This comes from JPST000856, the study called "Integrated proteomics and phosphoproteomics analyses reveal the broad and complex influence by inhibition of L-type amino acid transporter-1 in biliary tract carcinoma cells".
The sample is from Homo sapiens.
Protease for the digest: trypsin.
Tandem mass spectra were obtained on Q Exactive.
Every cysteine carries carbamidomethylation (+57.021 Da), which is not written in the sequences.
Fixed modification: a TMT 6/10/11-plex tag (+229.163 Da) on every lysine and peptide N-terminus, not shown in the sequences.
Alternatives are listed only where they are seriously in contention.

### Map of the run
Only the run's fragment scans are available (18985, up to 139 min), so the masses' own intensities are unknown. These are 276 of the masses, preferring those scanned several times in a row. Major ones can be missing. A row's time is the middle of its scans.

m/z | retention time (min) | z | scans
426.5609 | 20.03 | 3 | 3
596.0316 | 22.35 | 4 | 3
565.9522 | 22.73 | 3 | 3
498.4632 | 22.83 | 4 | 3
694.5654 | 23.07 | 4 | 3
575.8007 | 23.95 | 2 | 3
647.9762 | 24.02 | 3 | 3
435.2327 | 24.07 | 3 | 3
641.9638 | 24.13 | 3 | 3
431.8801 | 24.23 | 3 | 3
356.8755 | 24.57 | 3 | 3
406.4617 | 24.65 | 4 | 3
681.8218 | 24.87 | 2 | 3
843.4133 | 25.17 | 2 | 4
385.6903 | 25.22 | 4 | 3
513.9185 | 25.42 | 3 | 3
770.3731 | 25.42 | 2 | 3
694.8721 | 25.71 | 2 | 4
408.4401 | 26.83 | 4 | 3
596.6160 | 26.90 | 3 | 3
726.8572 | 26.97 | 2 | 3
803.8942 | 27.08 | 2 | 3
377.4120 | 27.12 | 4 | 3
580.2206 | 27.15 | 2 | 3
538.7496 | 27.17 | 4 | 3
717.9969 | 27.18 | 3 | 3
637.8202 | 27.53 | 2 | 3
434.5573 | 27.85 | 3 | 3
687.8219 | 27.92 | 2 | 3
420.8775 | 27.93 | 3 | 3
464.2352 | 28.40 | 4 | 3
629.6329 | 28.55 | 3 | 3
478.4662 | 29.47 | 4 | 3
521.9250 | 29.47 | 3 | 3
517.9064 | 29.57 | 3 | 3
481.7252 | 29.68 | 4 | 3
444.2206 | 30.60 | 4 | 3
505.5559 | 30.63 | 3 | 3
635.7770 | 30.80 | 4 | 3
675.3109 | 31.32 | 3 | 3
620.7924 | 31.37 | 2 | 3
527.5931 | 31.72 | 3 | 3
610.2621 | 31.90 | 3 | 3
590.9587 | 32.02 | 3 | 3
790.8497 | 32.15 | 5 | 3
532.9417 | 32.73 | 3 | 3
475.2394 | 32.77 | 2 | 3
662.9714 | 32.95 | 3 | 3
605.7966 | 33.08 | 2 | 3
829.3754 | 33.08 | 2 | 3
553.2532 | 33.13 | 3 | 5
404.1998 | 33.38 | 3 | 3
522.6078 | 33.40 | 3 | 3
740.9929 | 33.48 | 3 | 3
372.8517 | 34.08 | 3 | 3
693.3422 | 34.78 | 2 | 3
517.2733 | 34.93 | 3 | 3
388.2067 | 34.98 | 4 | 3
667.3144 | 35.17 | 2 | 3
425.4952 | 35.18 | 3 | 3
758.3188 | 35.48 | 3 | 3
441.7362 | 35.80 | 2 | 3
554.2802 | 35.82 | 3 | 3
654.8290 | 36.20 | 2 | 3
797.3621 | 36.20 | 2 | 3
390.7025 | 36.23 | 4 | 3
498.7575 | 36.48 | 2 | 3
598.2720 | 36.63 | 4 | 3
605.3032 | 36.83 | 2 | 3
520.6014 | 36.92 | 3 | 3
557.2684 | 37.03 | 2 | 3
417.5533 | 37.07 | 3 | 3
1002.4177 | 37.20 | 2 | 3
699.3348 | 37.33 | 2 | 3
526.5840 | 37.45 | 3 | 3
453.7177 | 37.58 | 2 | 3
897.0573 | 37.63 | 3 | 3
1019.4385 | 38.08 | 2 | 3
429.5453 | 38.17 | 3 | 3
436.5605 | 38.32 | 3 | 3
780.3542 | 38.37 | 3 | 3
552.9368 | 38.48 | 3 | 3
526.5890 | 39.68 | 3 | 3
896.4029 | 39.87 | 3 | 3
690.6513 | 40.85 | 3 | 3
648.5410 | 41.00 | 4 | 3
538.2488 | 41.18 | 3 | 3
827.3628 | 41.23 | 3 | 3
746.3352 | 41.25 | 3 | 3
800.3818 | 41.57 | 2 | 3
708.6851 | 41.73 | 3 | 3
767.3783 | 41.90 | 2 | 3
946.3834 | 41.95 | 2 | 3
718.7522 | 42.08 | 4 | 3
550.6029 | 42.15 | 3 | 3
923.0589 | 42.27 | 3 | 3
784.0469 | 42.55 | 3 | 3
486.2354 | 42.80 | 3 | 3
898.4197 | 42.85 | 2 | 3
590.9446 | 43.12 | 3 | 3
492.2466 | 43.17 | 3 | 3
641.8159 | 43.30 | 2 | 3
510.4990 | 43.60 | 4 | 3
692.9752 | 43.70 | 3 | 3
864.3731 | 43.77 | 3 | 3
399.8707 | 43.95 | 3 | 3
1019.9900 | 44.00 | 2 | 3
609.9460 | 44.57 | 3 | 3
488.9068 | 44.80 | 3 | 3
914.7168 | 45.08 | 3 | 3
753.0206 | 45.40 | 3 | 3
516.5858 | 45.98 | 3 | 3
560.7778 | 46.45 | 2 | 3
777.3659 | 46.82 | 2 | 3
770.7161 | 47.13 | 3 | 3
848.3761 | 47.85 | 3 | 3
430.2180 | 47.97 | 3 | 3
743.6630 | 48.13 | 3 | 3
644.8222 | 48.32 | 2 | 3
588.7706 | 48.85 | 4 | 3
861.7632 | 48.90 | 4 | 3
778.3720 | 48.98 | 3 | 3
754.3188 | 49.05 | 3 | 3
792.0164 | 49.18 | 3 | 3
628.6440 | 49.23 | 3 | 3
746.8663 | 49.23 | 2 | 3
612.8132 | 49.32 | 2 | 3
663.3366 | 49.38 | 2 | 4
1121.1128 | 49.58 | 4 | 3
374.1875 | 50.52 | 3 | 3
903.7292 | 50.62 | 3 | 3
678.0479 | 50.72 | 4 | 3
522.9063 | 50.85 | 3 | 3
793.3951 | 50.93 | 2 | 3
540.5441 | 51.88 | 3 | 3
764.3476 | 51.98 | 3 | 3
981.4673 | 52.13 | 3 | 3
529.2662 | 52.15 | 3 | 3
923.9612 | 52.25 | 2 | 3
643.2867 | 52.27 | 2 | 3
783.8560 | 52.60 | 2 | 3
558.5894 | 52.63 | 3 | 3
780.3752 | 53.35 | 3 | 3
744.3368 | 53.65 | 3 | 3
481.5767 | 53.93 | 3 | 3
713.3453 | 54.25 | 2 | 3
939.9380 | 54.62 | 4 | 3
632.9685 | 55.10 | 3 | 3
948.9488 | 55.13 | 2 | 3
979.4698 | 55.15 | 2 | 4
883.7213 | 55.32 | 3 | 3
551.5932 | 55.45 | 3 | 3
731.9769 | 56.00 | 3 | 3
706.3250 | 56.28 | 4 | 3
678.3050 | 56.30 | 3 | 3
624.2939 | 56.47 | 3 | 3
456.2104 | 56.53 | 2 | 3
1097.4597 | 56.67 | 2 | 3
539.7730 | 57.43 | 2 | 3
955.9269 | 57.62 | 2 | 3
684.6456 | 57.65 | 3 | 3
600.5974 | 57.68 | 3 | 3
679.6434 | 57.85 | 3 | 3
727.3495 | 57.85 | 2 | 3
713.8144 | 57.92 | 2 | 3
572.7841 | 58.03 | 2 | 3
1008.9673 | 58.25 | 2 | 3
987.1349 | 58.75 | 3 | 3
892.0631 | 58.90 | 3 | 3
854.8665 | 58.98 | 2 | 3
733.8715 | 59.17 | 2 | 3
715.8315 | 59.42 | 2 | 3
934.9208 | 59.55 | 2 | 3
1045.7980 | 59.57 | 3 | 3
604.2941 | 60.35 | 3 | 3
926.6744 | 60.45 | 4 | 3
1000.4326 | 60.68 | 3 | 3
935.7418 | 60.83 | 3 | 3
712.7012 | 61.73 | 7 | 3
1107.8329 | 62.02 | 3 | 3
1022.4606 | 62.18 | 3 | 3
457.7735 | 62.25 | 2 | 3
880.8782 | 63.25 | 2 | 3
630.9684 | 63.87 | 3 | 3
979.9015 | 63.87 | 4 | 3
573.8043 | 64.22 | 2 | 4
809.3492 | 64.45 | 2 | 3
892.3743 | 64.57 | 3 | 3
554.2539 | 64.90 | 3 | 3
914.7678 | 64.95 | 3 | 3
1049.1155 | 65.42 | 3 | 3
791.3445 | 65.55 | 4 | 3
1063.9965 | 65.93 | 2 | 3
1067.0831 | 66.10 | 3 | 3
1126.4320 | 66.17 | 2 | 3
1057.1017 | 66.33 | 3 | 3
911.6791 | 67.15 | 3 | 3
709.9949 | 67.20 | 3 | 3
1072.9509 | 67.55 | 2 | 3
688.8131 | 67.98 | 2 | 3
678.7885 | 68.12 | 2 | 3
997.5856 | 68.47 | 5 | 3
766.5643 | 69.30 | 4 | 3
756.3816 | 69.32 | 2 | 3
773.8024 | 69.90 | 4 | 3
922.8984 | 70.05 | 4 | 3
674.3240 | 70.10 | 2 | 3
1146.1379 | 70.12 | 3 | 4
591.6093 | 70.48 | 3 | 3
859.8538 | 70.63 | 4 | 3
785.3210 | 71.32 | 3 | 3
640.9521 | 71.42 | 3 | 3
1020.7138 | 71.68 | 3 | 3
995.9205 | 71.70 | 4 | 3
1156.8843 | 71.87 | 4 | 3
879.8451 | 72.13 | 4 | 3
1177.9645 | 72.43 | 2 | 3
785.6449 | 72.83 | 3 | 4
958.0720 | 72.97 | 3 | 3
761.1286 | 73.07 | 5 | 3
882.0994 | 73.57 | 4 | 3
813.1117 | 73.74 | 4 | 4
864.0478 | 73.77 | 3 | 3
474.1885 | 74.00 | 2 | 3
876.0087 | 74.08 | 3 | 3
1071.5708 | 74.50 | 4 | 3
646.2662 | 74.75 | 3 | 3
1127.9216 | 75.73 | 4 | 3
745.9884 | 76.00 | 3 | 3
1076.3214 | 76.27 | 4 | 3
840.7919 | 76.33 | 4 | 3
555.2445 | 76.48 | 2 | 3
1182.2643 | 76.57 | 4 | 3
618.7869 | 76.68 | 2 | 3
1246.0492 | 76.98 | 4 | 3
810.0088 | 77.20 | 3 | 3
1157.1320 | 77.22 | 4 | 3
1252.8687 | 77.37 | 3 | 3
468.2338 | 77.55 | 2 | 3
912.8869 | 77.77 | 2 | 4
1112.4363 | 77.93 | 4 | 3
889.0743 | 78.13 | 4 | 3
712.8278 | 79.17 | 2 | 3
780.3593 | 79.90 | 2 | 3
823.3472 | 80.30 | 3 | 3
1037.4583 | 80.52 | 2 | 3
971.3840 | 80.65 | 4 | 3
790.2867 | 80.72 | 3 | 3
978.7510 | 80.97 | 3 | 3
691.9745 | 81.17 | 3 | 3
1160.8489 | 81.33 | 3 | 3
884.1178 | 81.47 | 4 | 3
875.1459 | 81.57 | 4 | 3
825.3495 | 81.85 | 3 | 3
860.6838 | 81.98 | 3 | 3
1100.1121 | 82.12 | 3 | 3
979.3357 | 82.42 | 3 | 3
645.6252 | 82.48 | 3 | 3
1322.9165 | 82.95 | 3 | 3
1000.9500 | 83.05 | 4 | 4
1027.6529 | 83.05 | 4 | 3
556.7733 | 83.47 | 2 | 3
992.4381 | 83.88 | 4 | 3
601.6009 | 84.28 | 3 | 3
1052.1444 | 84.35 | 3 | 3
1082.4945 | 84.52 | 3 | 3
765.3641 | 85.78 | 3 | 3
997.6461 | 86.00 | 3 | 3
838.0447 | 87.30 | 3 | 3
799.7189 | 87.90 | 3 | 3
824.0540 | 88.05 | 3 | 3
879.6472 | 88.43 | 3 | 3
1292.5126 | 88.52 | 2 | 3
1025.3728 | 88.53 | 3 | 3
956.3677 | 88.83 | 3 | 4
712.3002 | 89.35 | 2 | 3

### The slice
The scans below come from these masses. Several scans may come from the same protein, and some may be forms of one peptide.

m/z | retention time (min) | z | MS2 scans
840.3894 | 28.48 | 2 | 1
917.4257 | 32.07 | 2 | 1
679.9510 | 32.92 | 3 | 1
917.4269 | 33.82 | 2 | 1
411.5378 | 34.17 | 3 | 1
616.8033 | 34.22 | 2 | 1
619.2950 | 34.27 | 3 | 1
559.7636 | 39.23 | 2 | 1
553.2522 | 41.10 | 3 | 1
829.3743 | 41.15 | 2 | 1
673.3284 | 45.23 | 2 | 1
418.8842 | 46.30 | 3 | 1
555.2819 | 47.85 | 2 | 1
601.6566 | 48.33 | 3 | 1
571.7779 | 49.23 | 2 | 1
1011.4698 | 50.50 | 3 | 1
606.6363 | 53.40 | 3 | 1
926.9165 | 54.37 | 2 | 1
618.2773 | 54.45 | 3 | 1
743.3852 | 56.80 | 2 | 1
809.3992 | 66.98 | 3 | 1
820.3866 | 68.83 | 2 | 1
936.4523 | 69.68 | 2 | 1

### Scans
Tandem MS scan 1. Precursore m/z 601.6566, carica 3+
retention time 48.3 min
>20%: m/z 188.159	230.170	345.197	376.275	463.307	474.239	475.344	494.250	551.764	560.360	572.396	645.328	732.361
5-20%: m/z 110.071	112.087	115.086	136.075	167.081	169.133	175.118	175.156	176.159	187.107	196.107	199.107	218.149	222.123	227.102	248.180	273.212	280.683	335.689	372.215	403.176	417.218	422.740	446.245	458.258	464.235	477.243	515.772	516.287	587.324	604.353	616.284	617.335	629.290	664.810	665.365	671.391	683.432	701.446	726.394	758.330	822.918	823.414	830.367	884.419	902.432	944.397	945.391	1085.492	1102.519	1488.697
Possible identities: {"DELREDDEPVK": "99%"}
Fragment ions: 112.087 -> imm(R-NH3) | 199.107 -> internal EP-CO | 227.102 -> internal EP | 230.170 -> whole tag | 345.197 -> b1 | 372.215 -> b4^2+ | 376.275 -> y1 | 446.245 -> a2 | 474.239 -> b2 | 475.344 -> y2 | 494.250 -> b6^2+ | 551.764 -> b7^2+ | 572.396 -> y3 | 587.324 -> b3 | 616.284 -> b8^2+ | 664.810 -> b9^2+ | 665.365 -> y9^2+ | 683.432 -> y4-H2O | 726.394 -> b4-NH3 | 1085.492 -> b7-NH3 | 1102.519 -> b7

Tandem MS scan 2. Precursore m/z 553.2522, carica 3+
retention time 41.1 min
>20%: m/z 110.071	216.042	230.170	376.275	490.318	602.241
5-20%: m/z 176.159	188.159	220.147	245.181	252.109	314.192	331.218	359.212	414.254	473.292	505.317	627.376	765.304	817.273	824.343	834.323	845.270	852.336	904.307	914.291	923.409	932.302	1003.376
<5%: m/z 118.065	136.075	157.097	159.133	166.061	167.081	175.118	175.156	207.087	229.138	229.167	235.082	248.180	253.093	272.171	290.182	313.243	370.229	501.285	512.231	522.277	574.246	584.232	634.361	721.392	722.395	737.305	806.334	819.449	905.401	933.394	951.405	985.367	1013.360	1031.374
Possible identities: {"EY[+79.9663]YS[+79.9663]VHNK": "70%", "EY[+79.9663]Y[+79.9663]SVHNK": "20%"}
The fragments leave the site open.
Fragment ions (top candidate): 110.071 -> imm(H) | 136.075 -> imm(Y) | 216.042 -> imm(Y(ph)) | 230.170 -> whole tag | 252.109 -> internal HN | 314.192 -> y3^2+ | 331.218 -> a1 | 359.212 -> b1 | 376.275 -> y1 | 473.292 -> y2-NH3 | 490.318 -> y2 | 574.246 -> a2 | 584.232 -> b2-H2O | 602.241 -> b2 | 627.376 -> y3 | 737.305 -> a3 | 765.304 -> b3 | 834.323 -> b4-H3PO4 | 904.307 -> a4 | 914.291 -> b4-H2O | 932.302 -> b4 | 933.394 -> b5-H3PO4 | 1003.376 -> a5 | 1013.360 -> b5-H2O | 1031.374 -> b5

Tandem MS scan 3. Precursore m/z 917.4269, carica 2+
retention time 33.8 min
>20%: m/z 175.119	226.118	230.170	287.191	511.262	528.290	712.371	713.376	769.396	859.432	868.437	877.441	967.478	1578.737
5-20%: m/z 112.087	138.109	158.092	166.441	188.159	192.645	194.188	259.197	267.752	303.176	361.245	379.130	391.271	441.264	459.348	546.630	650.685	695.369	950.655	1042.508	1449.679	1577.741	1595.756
Possible identities: {"GPGGSQGS[+79.9663]QGPSPQGAR": "75%", "GPGGSQGSQGPS[+79.9663]PQGAR": "20%"}
The fragments leave the site open.
Fragment ions (top candidate): 112.087 -> imm(R-NH3) | 158.092 -> y1-NH3 | 175.119 -> y1 | 226.118 -> internal PQ | 230.170 -> whole tag | 259.197 -> a1 | 287.191 -> b1 | 303.176 -> y3 | 441.264 -> b3 | 511.262 -> y5-NH3 | 528.290 -> y5 | 695.369 -> b6-H2O | 712.371 -> y7 | 713.376 -> b6 | 769.396 -> y8 | 868.437 -> precursor-H3PO4^2+ | 967.478 -> b9-H3PO4 | 1449.679 -> y16-H3PO4

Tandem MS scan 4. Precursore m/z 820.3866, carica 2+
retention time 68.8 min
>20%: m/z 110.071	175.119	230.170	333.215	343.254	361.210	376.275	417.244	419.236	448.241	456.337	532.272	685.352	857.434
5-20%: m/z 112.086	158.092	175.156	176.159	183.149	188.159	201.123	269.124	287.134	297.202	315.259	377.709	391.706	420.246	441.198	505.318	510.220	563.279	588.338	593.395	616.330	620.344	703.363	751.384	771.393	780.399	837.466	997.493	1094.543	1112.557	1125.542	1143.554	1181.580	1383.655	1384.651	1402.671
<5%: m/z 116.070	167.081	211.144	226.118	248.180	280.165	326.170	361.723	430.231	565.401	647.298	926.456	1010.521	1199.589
Possible identities: {"MSPAS[+79.9663]PIDDIER": "99%"}
Fragment ions: 112.086 -> imm(R-NH3) | 158.092 -> y1-NH3 | 175.119 -> y1 | 183.149 -> internal PI-CO | 211.144 -> internal PI | 230.170 -> whole tag | 287.134 -> y2-NH3 | 326.170 -> internal PID | 333.215 -> a1 | 361.210 -> b1 | 417.244 -> y3 | 420.246 -> a2 | 430.231 -> b2-H2O | 441.198 -> internal PIDD | 448.241 -> b2 | 532.272 -> y4 | 588.338 -> a4 | 616.330 -> b4 | 647.298 -> y5 | 685.352 -> b5-H3PO4 | 771.393 -> precursor-H3PO4^2+ | 857.434 -> y7 | 926.456 -> y8-H3PO4 | 997.493 -> y9-H3PO4 | 1010.521 -> b8-H3PO4 | 1094.543 -> y10-H3PO4 | 1125.542 -> b9-H3PO4 | 1181.580 -> y11-H3PO4

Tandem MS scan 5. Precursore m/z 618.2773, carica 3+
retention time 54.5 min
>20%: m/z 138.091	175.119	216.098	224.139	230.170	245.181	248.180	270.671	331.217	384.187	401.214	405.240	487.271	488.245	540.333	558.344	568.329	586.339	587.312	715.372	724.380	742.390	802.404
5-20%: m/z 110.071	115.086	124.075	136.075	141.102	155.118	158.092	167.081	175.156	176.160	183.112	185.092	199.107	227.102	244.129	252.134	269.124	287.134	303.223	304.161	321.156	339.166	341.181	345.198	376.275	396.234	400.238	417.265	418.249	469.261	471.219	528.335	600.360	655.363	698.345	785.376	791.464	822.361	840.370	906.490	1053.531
Possible identities: {"TSS[+79.9663]VS[+79.9663]SISQVSPER": "40%", "TSS[+79.9663]VSS[+79.9663]ISQVSPER": "40%", "TSSVS[+79.9663]S[+79.9663]ISQVSPER": "5%", "another sequence or form": "15%"}
The fragments leave the site open.
Fragment ions (top candidate): 158.092 -> y1-NH3 | 167.081 -> internal SP-H2O | 175.119 -> y1 | 185.092 -> internal SP | 199.107 -> internal PE-CO | 216.098 -> internal SQ | 227.102 -> internal PE | 230.170 -> whole tag | 287.134 -> y2-NH3 | 303.223 -> a1 | 304.161 -> y2 | 331.217 -> b1 | 384.187 -> y3-NH3 | 400.238 -> b2-H2O | 401.214 -> y3 | 418.249 -> b2 | 471.219 -> y4-NH3 | 487.271 -> b3-H3PO4 | 488.245 -> y4 | 586.339 -> b4-H3PO4 | 587.312 -> y5 | 698.345 -> y6-NH3 | 715.372 -> y6 | 785.376 -> y7-NH3 | 802.404 -> y7 | 840.370 -> b6-H3PO4

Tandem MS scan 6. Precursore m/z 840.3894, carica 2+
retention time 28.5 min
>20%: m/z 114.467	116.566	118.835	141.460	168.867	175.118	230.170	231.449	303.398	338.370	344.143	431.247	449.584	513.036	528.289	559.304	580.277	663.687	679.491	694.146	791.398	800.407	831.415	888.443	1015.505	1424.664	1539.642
Possible identities: {"GGSQGSQGPS[+79.9663]PQGAR": "90%"}
Fragment ions: 175.118 -> y1 | 230.170 -> whole tag | 431.247 -> b3 | 528.289 -> y5 | 559.304 -> b4 | 791.398 -> precursor-H3PO4^2+ | 831.415 -> b7 | 888.443 -> b8

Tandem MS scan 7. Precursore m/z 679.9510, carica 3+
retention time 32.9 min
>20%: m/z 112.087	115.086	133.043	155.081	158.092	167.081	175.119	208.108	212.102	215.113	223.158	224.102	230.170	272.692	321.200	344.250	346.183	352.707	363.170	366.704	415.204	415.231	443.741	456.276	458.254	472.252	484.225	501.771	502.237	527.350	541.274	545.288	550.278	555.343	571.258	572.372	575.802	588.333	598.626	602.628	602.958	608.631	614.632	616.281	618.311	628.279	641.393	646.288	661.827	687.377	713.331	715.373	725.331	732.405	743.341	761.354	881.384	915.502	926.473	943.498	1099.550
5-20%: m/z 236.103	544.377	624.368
Possible identities: {"RSVCPGGSS[+79.9663]PGSSS[+79.9663]GGGR": "85%", "RSVCPGGS[+79.9663]SPGSSS[+79.9663]GGGR": "5%"}
The fragments leave the site open.
Fragment ions (top candidate): 112.087 -> imm(R-NH3) | 133.043 -> imm(C(cam)) | 155.081 -> internal PG | 158.092 -> y1-NH3 | 175.119 -> y1 | 208.108 -> y5-H3PO4^2+ | 212.102 -> internal PGG | 215.113 -> y2-NH3 | 230.170 -> whole tag | 346.183 -> y4 | 366.704 -> b4^2+ | 415.204 -> y5-H3PO4 | 415.231 -> b5^2+ | 443.741 -> b6^2+ | 456.276 -> b2-NH3 | 472.252 -> b7^2+ | 502.237 -> y6-H3PO4 | 544.377 -> a3 | 550.278 -> b9-H3PO4^2+ | 555.343 -> b3-NH3 | 572.372 -> b3 | 646.288 -> y8-H3PO4 | 715.373 -> b4-NH3 | 732.405 -> b4 | 743.341 -> y9-H3PO4 | 915.502 -> a7 | 926.473 -> b7-NH3 | 943.498 -> b7 | 1099.550 -> b9-H3PO4

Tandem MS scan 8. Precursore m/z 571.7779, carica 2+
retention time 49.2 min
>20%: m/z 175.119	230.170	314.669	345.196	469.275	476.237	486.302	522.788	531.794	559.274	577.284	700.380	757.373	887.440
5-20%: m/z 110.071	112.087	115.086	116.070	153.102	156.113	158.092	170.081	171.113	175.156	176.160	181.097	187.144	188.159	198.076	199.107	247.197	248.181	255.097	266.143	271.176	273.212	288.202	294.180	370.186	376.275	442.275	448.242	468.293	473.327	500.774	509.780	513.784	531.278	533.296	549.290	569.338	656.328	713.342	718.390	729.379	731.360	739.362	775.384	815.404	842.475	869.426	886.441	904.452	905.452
Possible identities: {"DMT[+79.9663]PTIR": "99%"}
Fragment ions: 112.087 -> imm(R-NH3) | 158.092 -> y1-NH3 | 171.113 -> internal PT-CO | 175.119 -> y1 | 181.097 -> internal PT-H2O | 199.107 -> internal PT | 230.170 -> whole tag | 271.176 -> y2-NH3 | 288.202 -> y2 | 345.196 -> b1 | 448.242 -> a2 | 468.293 -> y4-H2O | 469.275 -> y4-NH3 | 476.237 -> b2 | 486.302 -> y4 | 522.788 -> precursor-H3PO4^2+ | 559.274 -> b3-H3PO4 | 569.338 -> y5-H3PO4 | 656.328 -> b4-H3PO4 | 700.380 -> y6-H3PO4 | 757.373 -> b5-H3PO4

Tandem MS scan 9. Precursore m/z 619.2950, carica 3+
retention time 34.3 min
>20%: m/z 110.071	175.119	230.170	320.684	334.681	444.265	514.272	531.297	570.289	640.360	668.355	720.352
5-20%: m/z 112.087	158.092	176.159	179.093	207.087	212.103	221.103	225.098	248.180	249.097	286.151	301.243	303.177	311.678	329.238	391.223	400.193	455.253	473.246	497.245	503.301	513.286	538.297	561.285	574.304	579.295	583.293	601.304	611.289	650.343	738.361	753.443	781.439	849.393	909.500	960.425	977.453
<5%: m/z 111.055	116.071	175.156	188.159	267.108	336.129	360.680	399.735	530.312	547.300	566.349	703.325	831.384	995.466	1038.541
Possible identities: {"VDSHLQEHS[+79.9663]PNQR": "99%"}
Fragment ions: 110.071 -> imm(H) | 112.087 -> imm(R-NH3) | 158.092 -> y1-NH3 | 175.119 -> y1 | 207.087 -> internal SH-H2O | 212.103 -> internal PN | 225.098 -> internal SH | 230.170 -> whole tag | 249.097 -> internal EH-H2O | 267.108 -> internal EH | 286.151 -> y2-NH3 | 301.243 -> a1 | 303.177 -> y2 | 329.238 -> b1 | 334.681 -> b4^2+ | 360.680 -> y6-H3PO4^2+ | 391.223 -> b5^2+ | 400.193 -> y3-NH3 | 444.265 -> b2 | 455.253 -> b6^2+ | 497.245 -> y4-NH3 | 503.301 -> a3 | 513.286 -> b3-H2O | 514.272 -> y4 | 531.297 -> b3 | 579.295 -> b8-H2O^2+ | 583.293 -> y5-H3PO4 | 640.360 -> a4 | 650.343 -> b4-H2O | 668.355 -> b4 | 720.352 -> y6-H3PO4 | 753.443 -> a5 | 781.439 -> b5 | 849.393 -> y7-H3PO4 | 909.500 -> b6 | 977.453 -> y8-H3PO4 | 1038.541 -> b7

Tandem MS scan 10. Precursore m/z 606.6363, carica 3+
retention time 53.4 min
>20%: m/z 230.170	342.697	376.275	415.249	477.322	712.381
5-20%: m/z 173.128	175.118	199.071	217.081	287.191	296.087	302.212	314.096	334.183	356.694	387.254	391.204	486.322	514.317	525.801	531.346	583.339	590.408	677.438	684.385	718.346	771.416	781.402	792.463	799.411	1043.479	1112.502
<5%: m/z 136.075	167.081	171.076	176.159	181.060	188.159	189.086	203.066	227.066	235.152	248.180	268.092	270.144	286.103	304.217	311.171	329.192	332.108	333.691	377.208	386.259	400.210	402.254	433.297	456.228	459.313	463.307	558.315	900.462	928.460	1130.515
Possible identities: {"GQVS[+79.9663]ESEDSITK": "95%"}
Fragment ions: 189.086 -> internal ES-CO | 199.071 -> internal ES-H2O | 203.066 -> internal DS | 217.081 -> internal ES | 230.170 -> whole tag | 287.191 -> b1 | 314.096 -> internal SED-H2O | 332.108 -> internal SED | 376.275 -> y1 | 387.254 -> a2 | 415.249 -> b2 | 459.313 -> y2-H2O | 477.322 -> y2 | 486.322 -> a3 | 514.317 -> b3 | 583.339 -> b4-H3PO4 | 590.408 -> y3 | 677.438 -> y4 | 712.381 -> b5-H3PO4 | 792.463 -> y5 | 799.411 -> b6-H3PO4 | 928.460 -> b7-H3PO4 | 1043.479 -> b8-H3PO4 | 1130.515 -> b9-H3PO4

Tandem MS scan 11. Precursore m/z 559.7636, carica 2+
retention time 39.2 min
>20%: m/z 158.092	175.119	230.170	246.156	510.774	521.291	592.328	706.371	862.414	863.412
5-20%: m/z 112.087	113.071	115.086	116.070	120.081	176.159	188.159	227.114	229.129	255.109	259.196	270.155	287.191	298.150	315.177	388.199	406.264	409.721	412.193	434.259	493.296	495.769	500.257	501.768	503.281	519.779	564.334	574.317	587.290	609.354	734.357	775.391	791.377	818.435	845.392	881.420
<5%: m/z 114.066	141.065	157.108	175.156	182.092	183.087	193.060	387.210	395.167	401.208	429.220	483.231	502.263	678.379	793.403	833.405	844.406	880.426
Possible identities: {"GFSANS[+79.9663]AR": "99%"}
Fragment ions: 112.087 -> imm(R-NH3) | 120.081 -> imm(F) | 157.108 -> y1-H2O | 158.092 -> y1-NH3 | 175.119 -> y1 | 229.129 -> y2-NH3 | 230.170 -> whole tag | 246.156 -> y2 | 259.196 -> a1 | 287.191 -> b1 | 315.177 -> y3-H3PO4 | 406.264 -> a2 | 429.220 -> y4-H3PO4 | 434.259 -> b2 | 493.296 -> a3 | 500.257 -> y5-H3PO4 | 503.281 -> b3-H2O | 510.774 -> precursor-H3PO4^2+ | 521.291 -> b3 | 564.334 -> a4 | 574.317 -> b4-H2O | 587.290 -> y6-H3PO4 | 592.328 -> b4 | 678.379 -> a5 | 706.371 -> b5 | 734.357 -> y7-H3PO4 | 775.391 -> b6-H3PO4

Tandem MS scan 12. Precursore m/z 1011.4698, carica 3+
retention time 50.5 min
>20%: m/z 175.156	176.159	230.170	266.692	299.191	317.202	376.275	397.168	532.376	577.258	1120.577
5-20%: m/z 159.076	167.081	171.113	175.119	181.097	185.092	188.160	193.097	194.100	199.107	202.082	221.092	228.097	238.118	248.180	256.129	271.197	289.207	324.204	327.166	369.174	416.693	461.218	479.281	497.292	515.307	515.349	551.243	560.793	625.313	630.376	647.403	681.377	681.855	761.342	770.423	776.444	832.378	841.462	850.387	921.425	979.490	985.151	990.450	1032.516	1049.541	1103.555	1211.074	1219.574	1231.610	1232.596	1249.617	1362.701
Possible identities: {"S[+79.9663]PTPSAASSSASNSELEAGSEEDRK": "75%", "SPT[+79.9663]PSAASSSASNSELEAGSEEDRK": "15%"}
The fragments leave the site open.
Fragment ions (top candidate): 159.076 -> internal SA | 167.081 -> internal PS-H2O | 171.113 -> internal PT-CO | 181.097 -> internal PT-H2O | 185.092 -> internal PS | 199.107 -> internal PT | 202.082 -> internal SN | 230.170 -> whole tag | 238.118 -> internal PSA-H2O | 256.129 -> internal PSA | 266.692 -> y2^2+ | 324.204 -> y3^2+ | 327.166 -> internal PSAA | 369.174 -> a1 | 376.275 -> y1 | 397.168 -> b1 | 497.292 -> b3-H3PO4 | 515.349 -> y2-NH3 | 532.376 -> y2 | 560.793 -> y8^2+ | 577.258 -> b3-H2O | 625.313 -> y9^2+ | 630.376 -> y3-NH3 | 647.403 -> y3 | 681.377 -> b5-H3PO4 | 681.855 -> y10^2+ | 761.342 -> b5-H2O | 776.444 -> y4 | 832.378 -> b6-H2O | 850.387 -> b6 | 921.425 -> b7 | 990.450 -> b8-H2O | 1032.516 -> y7-NH3 | 1049.541 -> y7 | 1103.555 -> y8-NH3 | 1120.577 -> y8 | 1219.574 -> y22^2+ | 1231.610 -> y9-H2O | 1232.596 -> y9-NH3 | 1249.617 -> y9 | 1362.701 -> y10

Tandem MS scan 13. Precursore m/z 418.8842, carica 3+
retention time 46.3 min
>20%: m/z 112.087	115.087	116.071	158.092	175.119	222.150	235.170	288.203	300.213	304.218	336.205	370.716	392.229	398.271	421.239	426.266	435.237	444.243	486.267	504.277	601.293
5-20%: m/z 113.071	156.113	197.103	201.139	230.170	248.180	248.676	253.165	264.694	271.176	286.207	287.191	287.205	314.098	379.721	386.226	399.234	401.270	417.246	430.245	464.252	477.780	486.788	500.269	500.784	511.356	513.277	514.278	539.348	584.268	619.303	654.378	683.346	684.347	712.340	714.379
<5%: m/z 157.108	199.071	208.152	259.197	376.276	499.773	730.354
Possible identities: {"GRLDS[+79.9663]ELR": "99%"}
Fragment ions: 112.087 -> imm(R-NH3) | 157.108 -> y1-H2O | 158.092 -> y1-NH3 | 175.119 -> y1 | 222.150 -> b2^2+ | 230.170 -> whole tag | 259.197 -> a1 | 271.176 -> y2-NH3 | 287.191 -> b1 | 288.203 -> y2 | 336.205 -> b4^2+ | 370.716 -> b5-H3PO4^2+ | 386.226 -> precursor-H3PO4^3+ | 399.234 -> y3-H2O | 417.246 -> y3 | 426.266 -> b2-NH3 | 435.237 -> b6-H3PO4^2+ | 486.267 -> y4-H3PO4 | 539.348 -> b3-NH3 | 601.293 -> y5-H3PO4 | 654.378 -> b4-NH3 | 714.379 -> y6-H3PO4

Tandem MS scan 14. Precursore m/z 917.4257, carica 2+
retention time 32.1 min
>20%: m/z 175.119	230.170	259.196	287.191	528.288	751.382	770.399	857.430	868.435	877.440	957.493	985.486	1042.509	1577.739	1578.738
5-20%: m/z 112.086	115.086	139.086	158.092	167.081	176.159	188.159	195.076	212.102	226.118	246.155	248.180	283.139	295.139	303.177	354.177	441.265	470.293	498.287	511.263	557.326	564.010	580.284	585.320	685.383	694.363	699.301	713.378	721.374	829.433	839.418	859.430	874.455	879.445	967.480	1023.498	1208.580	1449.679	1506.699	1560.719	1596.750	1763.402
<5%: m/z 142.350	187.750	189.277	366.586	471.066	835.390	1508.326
Relative to scan 6, the neutral mass is about 154.07 Da heavier. Recurring here: scan 6's y1 and y5. Moved by the same mass: that scan's b3 to 585.320 (b5 here), b4 to 713.378 (b6 here), b7 to 985.486 (b9 here), b8 to 1042.509 (b10 here).
Possible identities: {"GPGGSQGSQGPS[+79.9663]PQGAR": "99%"}
Fragment ions: 112.086 -> imm(R-NH3) | 158.092 -> y1-NH3 | 175.119 -> y1 | 212.102 -> internal PGG | 226.118 -> internal PQ | 230.170 -> whole tag | 246.155 -> y2 | 259.196 -> a1 | 283.139 -> internal QGP | 287.191 -> b1 | 303.177 -> y3 | 354.177 -> internal PQGA | 441.265 -> b3 | 470.293 -> a4 | 498.287 -> b4 | 511.263 -> y5-NH3 | 528.288 -> y5 | 557.326 -> a5 | 585.320 -> b5 | 685.383 -> a6 | 694.363 -> y7-H3PO4 | 713.378 -> b6 | 751.382 -> y8-H3PO4 | 770.399 -> b7 | 829.433 -> a8 | 839.418 -> b8-H2O | 857.430 -> b8 | 868.435 -> precursor-H3PO4^2+ | 879.445 -> y9-H3PO4 | 957.493 -> a9 | 967.480 -> b9-H2O | 985.486 -> b9 | 1023.498 -> y11-H3PO4 | 1042.509 -> b10 | 1208.580 -> b12-H3PO4 | 1449.679 -> y16-H3PO4

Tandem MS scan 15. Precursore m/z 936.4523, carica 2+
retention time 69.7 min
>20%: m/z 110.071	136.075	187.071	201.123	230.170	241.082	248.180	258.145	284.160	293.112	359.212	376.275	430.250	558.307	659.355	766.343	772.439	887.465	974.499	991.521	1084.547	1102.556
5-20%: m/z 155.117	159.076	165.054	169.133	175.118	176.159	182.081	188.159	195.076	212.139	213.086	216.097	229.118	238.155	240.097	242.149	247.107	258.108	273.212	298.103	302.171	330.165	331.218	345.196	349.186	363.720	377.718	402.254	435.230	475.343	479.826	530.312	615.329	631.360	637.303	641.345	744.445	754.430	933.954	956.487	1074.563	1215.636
Possible identities: {"EAQTLDSQIQETS[+79.9663]I": "70%", "EAQTLDSQIQET[+79.9663]SI": "15%"}
The fragments leave the site open.
Fragment ions (top candidate): 201.123 -> y2-H3PO4 | 216.097 -> internal SQ | 229.118 -> internal LD | 230.170 -> whole tag | 240.097 -> internal QE-H2O | 242.149 -> internal QI | 258.108 -> internal QE | 302.171 -> y3-H3PO4 | 330.165 -> internal TLD | 331.218 -> a1 | 359.212 -> b1 | 402.254 -> a2 | 430.250 -> b2 | 530.312 -> a3 | 558.307 -> b3 | 631.360 -> a4 | 641.345 -> b4-H2O | 659.355 -> b4 | 744.445 -> a5 | 754.430 -> b5-H2O | 772.439 -> b5 | 887.465 -> b6 | 956.487 -> b7-H2O | 974.499 -> b7 | 1074.563 -> a8 | 1084.547 -> b8-H2O | 1102.556 -> b8 | 1215.636 -> b9

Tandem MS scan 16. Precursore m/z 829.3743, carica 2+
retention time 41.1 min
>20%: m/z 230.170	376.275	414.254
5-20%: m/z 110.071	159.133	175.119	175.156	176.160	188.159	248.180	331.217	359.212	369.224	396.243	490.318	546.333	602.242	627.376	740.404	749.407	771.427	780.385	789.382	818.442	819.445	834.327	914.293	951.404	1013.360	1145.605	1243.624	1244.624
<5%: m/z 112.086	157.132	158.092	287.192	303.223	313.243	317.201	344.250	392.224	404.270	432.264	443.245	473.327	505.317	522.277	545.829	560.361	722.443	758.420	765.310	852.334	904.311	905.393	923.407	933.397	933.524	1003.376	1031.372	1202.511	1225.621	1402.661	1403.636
Possible identities: {"EY[+79.9663]YS[+79.9663]VHNK": "65%", "EYY[+79.9663]S[+79.9663]VHNK": "35%"}
The fragments leave the site open.
Fragment ions (top candidate): 110.071 -> imm(H) | 230.170 -> whole tag | 331.217 -> a1 | 359.212 -> b1 | 376.275 -> y1 | 490.318 -> y2 | 602.242 -> b2 | 627.376 -> y3 | 765.310 -> b3 | 780.385 -> precursor-H3PO4^2+ | 834.327 -> b4-H3PO4 | 914.293 -> b4-H2O | 933.397 -> b5-H3PO4 | 1003.376 -> a5 | 1013.360 -> b5-H2O | 1031.372 -> b5

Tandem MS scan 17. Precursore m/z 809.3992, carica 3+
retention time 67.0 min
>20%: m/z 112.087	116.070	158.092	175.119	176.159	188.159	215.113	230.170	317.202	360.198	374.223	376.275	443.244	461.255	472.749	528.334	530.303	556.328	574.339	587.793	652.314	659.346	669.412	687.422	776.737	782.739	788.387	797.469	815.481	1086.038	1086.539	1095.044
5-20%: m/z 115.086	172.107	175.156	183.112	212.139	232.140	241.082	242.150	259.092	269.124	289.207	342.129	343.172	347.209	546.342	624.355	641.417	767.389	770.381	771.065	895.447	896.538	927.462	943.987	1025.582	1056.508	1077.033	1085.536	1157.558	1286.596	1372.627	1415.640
Possible identities: {"SGS[+79.9663]LLQVEETEREEGLGAGR": "99%"}
Fragment ions: 112.087 -> imm(R-NH3) | 158.092 -> y1-NH3 | 175.119 -> y1 | 215.113 -> y2-NH3 | 230.170 -> whole tag | 232.140 -> y2 | 241.082 -> internal EE-H2O | 242.150 -> internal LQ | 259.092 -> internal EE | 289.207 -> a1 | 317.202 -> b1 | 343.172 -> y4-NH3 | 360.198 -> y4 | 374.223 -> b2 | 443.244 -> b3-H3PO4 | 472.749 -> y9^2+ | 530.303 -> y6 | 556.328 -> b4-H3PO4 | 587.793 -> y11^2+ | 652.314 -> y12^2+ | 659.346 -> y7 | 669.412 -> b5-H3PO4 | 767.389 -> b5 | 770.381 -> y8-H2O | 776.737 -> precursor-H3PO4^3+ | 788.387 -> y8 | 797.469 -> b6-H3PO4 | 895.447 -> b6 | 896.538 -> b7-H3PO4 | 927.462 -> y9-NH3 | 1025.582 -> b8-H3PO4 | 1056.508 -> y10-NH3 | 1157.558 -> y11-NH3 | 1286.596 -> y12-NH3 | 1415.640 -> y13-NH3

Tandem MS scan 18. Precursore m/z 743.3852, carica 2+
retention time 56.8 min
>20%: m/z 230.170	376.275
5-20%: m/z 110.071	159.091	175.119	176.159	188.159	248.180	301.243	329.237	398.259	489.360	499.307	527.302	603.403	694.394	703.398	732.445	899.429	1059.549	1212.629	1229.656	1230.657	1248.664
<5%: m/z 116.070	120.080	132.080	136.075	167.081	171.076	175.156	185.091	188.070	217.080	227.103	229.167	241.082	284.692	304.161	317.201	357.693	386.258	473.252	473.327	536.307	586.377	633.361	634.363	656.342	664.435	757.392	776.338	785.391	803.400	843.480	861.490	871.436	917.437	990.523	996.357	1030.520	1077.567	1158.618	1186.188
Possible identities: {"VS[+79.9663]EEENLK": "99%"}
Fragment ions: 230.170 -> whole tag | 301.243 -> a1 | 329.237 -> b1 | 376.275 -> y1 | 398.259 -> b2-H3PO4 | 489.360 -> y2 | 527.302 -> b3-H3PO4 | 586.377 -> y3-NH3 | 603.403 -> y3 | 656.342 -> b4-H3PO4 | 694.394 -> precursor-H3PO4^2+ | 732.445 -> y4 | 785.391 -> b5-H3PO4 | 843.480 -> y5-H2O | 861.490 -> y5 | 899.429 -> b6-H3PO4 | 990.523 -> y6 | 1059.549 -> y7-H3PO4

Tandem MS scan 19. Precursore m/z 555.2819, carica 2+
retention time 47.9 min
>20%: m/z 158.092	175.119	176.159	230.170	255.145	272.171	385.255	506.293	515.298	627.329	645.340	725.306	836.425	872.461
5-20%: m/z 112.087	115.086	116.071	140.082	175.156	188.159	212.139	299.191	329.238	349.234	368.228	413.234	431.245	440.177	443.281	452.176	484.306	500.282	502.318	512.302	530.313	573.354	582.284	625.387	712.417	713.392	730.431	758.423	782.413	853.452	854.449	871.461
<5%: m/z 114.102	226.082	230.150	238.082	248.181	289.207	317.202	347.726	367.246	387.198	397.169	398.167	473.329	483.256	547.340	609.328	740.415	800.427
Possible identities: {"S[+79.9663]NVDIPR": "99%"}
Fragment ions: 112.087 -> imm(R-NH3) | 158.092 -> y1-NH3 | 175.119 -> y1 | 230.170 -> whole tag | 255.145 -> y2-NH3 | 272.171 -> y2 | 367.246 -> y3-H2O | 368.228 -> y3-NH3 | 385.255 -> y3 | 397.169 -> b1 | 413.234 -> b2-H3PO4 | 483.256 -> y4-NH3 | 500.282 -> y4 | 506.293 -> precursor-H3PO4^2+ | 512.302 -> b3-H3PO4 | 582.284 -> a3 | 627.329 -> b4-H3PO4 | 713.392 -> y6 | 725.306 -> b4 | 740.415 -> b5-H3PO4

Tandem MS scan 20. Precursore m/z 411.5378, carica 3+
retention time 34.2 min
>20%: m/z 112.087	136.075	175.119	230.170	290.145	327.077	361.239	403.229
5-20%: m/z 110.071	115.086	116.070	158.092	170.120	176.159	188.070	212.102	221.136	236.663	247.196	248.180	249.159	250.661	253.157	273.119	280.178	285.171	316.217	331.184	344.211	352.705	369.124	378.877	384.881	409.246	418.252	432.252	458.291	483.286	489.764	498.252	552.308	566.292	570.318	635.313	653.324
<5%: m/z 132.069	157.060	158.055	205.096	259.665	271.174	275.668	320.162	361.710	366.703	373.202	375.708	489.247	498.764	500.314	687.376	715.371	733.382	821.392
Possible identities: {"NRS[+79.9663]YIDR": "99%"}
Fragment ions: 112.087 -> imm(R-NH3) | 136.075 -> imm(Y) | 158.092 -> y1-NH3 | 175.119 -> y1 | 230.170 -> whole tag | 250.661 -> b2^2+ | 273.119 -> y2-NH3 | 285.171 -> b3-H3PO4^2+ | 290.145 -> y2 | 316.217 -> a1 | 344.211 -> b1 | 366.703 -> b4-H3PO4^2+ | 378.877 -> precursor-H3PO4^3+ | 403.229 -> y3 | 483.286 -> b2-NH3 | 500.314 -> b2 | 566.292 -> y4 | 635.313 -> y5-H3PO4

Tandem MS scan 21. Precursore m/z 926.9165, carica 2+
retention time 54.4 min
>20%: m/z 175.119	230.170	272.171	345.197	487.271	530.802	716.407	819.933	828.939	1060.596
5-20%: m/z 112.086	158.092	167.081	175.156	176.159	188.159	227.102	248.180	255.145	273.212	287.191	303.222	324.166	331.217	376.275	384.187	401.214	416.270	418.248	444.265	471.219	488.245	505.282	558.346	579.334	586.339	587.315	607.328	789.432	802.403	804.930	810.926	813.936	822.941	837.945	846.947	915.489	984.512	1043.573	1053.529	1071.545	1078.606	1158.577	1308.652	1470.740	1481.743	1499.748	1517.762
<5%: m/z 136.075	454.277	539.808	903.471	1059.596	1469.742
Possible identities: {"TSS[+79.9663]VSS[+79.9663]ISQVSPER": "55%", "TSSVS[+79.9663]S[+79.9663]ISQVSPER": "30%", "TSS[+79.9663]VS[+79.9663]SISQVSPER": "10%"}
The fragments leave the site open.
Fragment ions (top candidate): 112.086 -> imm(R-NH3) | 158.092 -> y1-NH3 | 175.119 -> y1 | 230.170 -> whole tag | 303.222 -> a1 | 331.217 -> b1 | 384.187 -> y3-NH3 | 401.214 -> y3 | 418.248 -> b2 | 471.219 -> y4-NH3 | 487.271 -> b3-H3PO4 | 488.245 -> y4 | 586.339 -> b4-H3PO4 | 587.315 -> y5 | 802.403 -> y7 | 915.489 -> y8 | 984.512 -> y9-H3PO4 | 1071.545 -> y10-H3PO4

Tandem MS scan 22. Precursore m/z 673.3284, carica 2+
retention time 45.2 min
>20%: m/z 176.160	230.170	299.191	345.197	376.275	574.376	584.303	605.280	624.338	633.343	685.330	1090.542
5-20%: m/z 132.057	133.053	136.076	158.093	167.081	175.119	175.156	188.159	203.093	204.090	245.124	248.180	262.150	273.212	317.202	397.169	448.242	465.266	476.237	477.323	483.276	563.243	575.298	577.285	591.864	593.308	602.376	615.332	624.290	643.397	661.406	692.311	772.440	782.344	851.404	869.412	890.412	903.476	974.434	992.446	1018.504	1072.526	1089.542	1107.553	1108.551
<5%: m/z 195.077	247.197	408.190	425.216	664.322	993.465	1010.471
Possible identities: {"DMES[+79.9663]PTK": "98%"}
Fragment ions: 230.170 -> whole tag | 317.202 -> a1 | 345.197 -> b1 | 376.275 -> y1 | 448.242 -> a2 | 476.237 -> b2 | 477.323 -> y2 | 574.376 -> y3 | 577.285 -> a3 | 605.280 -> b3 | 624.338 -> precursor-H3PO4^2+ | 643.397 -> y4-H3PO4 | 664.322 -> precursor-H2O^2+ | 772.440 -> y5-H3PO4 | 903.476 -> y6-H3PO4

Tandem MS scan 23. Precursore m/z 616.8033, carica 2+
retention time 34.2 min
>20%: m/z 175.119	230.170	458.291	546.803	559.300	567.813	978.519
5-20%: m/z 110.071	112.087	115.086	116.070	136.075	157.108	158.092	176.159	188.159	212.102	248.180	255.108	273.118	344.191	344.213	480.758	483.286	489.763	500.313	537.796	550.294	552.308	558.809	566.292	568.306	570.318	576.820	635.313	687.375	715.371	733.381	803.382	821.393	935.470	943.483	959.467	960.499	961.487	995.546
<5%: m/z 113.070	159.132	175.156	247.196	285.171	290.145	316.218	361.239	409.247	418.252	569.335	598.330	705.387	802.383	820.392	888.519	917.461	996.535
The same neutral mass as scan 20, in a different charge state and at about the same time. Recurring here: scan 20's b1, b2, y1, y2 and y4.
Possible identities: {"NRS[+79.9663]YIDR": "99%"}
Fragment ions: 112.087 -> imm(R-NH3) | 136.075 -> imm(Y) | 157.108 -> y1-H2O | 158.092 -> y1-NH3 | 175.119 -> y1 | 230.170 -> whole tag | 273.118 -> y2-NH3 | 290.145 -> y2 | 316.218 -> a1 | 344.213 -> b1 | 480.758 -> b6-H3PO4^2+ | 483.286 -> b2-NH3 | 500.313 -> b2 | 566.292 -> y4 | 567.813 -> precursor-H3PO4^2+ | 569.335 -> b3-H3PO4 | 635.313 -> y5-H3PO4

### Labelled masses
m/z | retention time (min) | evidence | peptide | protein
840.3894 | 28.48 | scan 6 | GGSQGSQGPS[+79.9663]PQGAR | NSMCE3
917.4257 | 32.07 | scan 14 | GPGGSQGSQGPS[+79.9663]PQGAR | NSMCE3
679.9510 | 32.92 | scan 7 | RSVCPGGSS[+79.9663]PGSSS[+79.9663]GGGR (site uncertain) | SOWAHC
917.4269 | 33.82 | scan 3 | GPGGSQGS[+79.9663]QGPSPQGAR (site uncertain) | NSMCE3
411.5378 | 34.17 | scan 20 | NRS[+79.9663]YIDR | DHX36
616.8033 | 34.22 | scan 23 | NRS[+79.9663]YIDR | DHX36
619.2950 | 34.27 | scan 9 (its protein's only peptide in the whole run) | VDSHLQEHS[+79.9663]PNQR | ZNF614 (rests on one peptide)
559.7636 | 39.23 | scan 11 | GFSANS[+79.9663]AR | KRT6A (or a close relative), a contaminant
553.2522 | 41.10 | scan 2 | EY[+79.9663]YS[+79.9663]VHNK (site uncertain) | MET
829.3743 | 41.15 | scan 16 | EY[+79.9663]YS[+79.9663]VHNK (site uncertain) | MET
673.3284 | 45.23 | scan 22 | DMES[+79.9663]PTK | MAP4
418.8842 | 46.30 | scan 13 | GRLDS[+79.9663]ELR | KRT6A (or a close relative), a contaminant
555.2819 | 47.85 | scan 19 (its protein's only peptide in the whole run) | S[+79.9663]NVDIPR | PITPNM2 (rests on one peptide)
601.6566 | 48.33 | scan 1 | DELREDDEPVK | HDGFL2
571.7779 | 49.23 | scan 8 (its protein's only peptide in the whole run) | DMT[+79.9663]PTIR | EBAG9 (rests on one peptide)
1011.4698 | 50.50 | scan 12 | S[+79.9663]PTPSAASSSASNSELEAGSEEDRK (site uncertain) | SSH1
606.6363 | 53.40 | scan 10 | GQVS[+79.9663]ESEDSITK | KIF4A
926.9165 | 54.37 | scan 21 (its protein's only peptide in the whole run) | TSS[+79.9663]VSS[+79.9663]ISQVSPER (site uncertain) | PI4KA (rests on one peptide)
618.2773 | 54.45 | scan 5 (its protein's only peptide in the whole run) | TSS[+79.9663]VS[+79.9663]SISQVSPER (site uncertain) | PI4KA (rests on one peptide)
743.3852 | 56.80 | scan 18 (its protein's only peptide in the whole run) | VS[+79.9663]EEENLK | RRP15 (rests on one peptide)
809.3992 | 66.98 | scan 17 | SGS[+79.9663]LLQVEETEREEGLGAGR | SSH1
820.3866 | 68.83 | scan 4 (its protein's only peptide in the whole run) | MSPAS[+79.9663]PIDDIER | EAF2 (rests on one peptide)
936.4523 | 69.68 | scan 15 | EAQTLDSQIQETS[+79.9663]I (site uncertain) | MAP4

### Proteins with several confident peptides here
- Scans 3, 6 and 14: 2 peptides of Non-structural maintenance of chromosomes element 3 homolog (NSMCE3, Q96MG7). These scans cover residues 53-69 of its 304 residues.
- Scans 11 and 13: 2 peptides of Keratin, type II cytoskeletal 6A (KRT6A, P02538), a common contaminant. These scans cover residues 17-24 and 233-240 of its 564 residues. Each could also come from a close relative.
- Scans 12 and 17: 2 peptides of Protein phosphatase Slingshot homolog 1 (SSH1, Q8WYL5). These scans cover residues 9-33 and 581-600 of its 1049 residues.
- Scans 15 and 22: 2 peptides of Microtubule-associated protein 4 (MAP4, P27816). These scans cover residues 277-283 and 1139-1152 of its 1152 residues.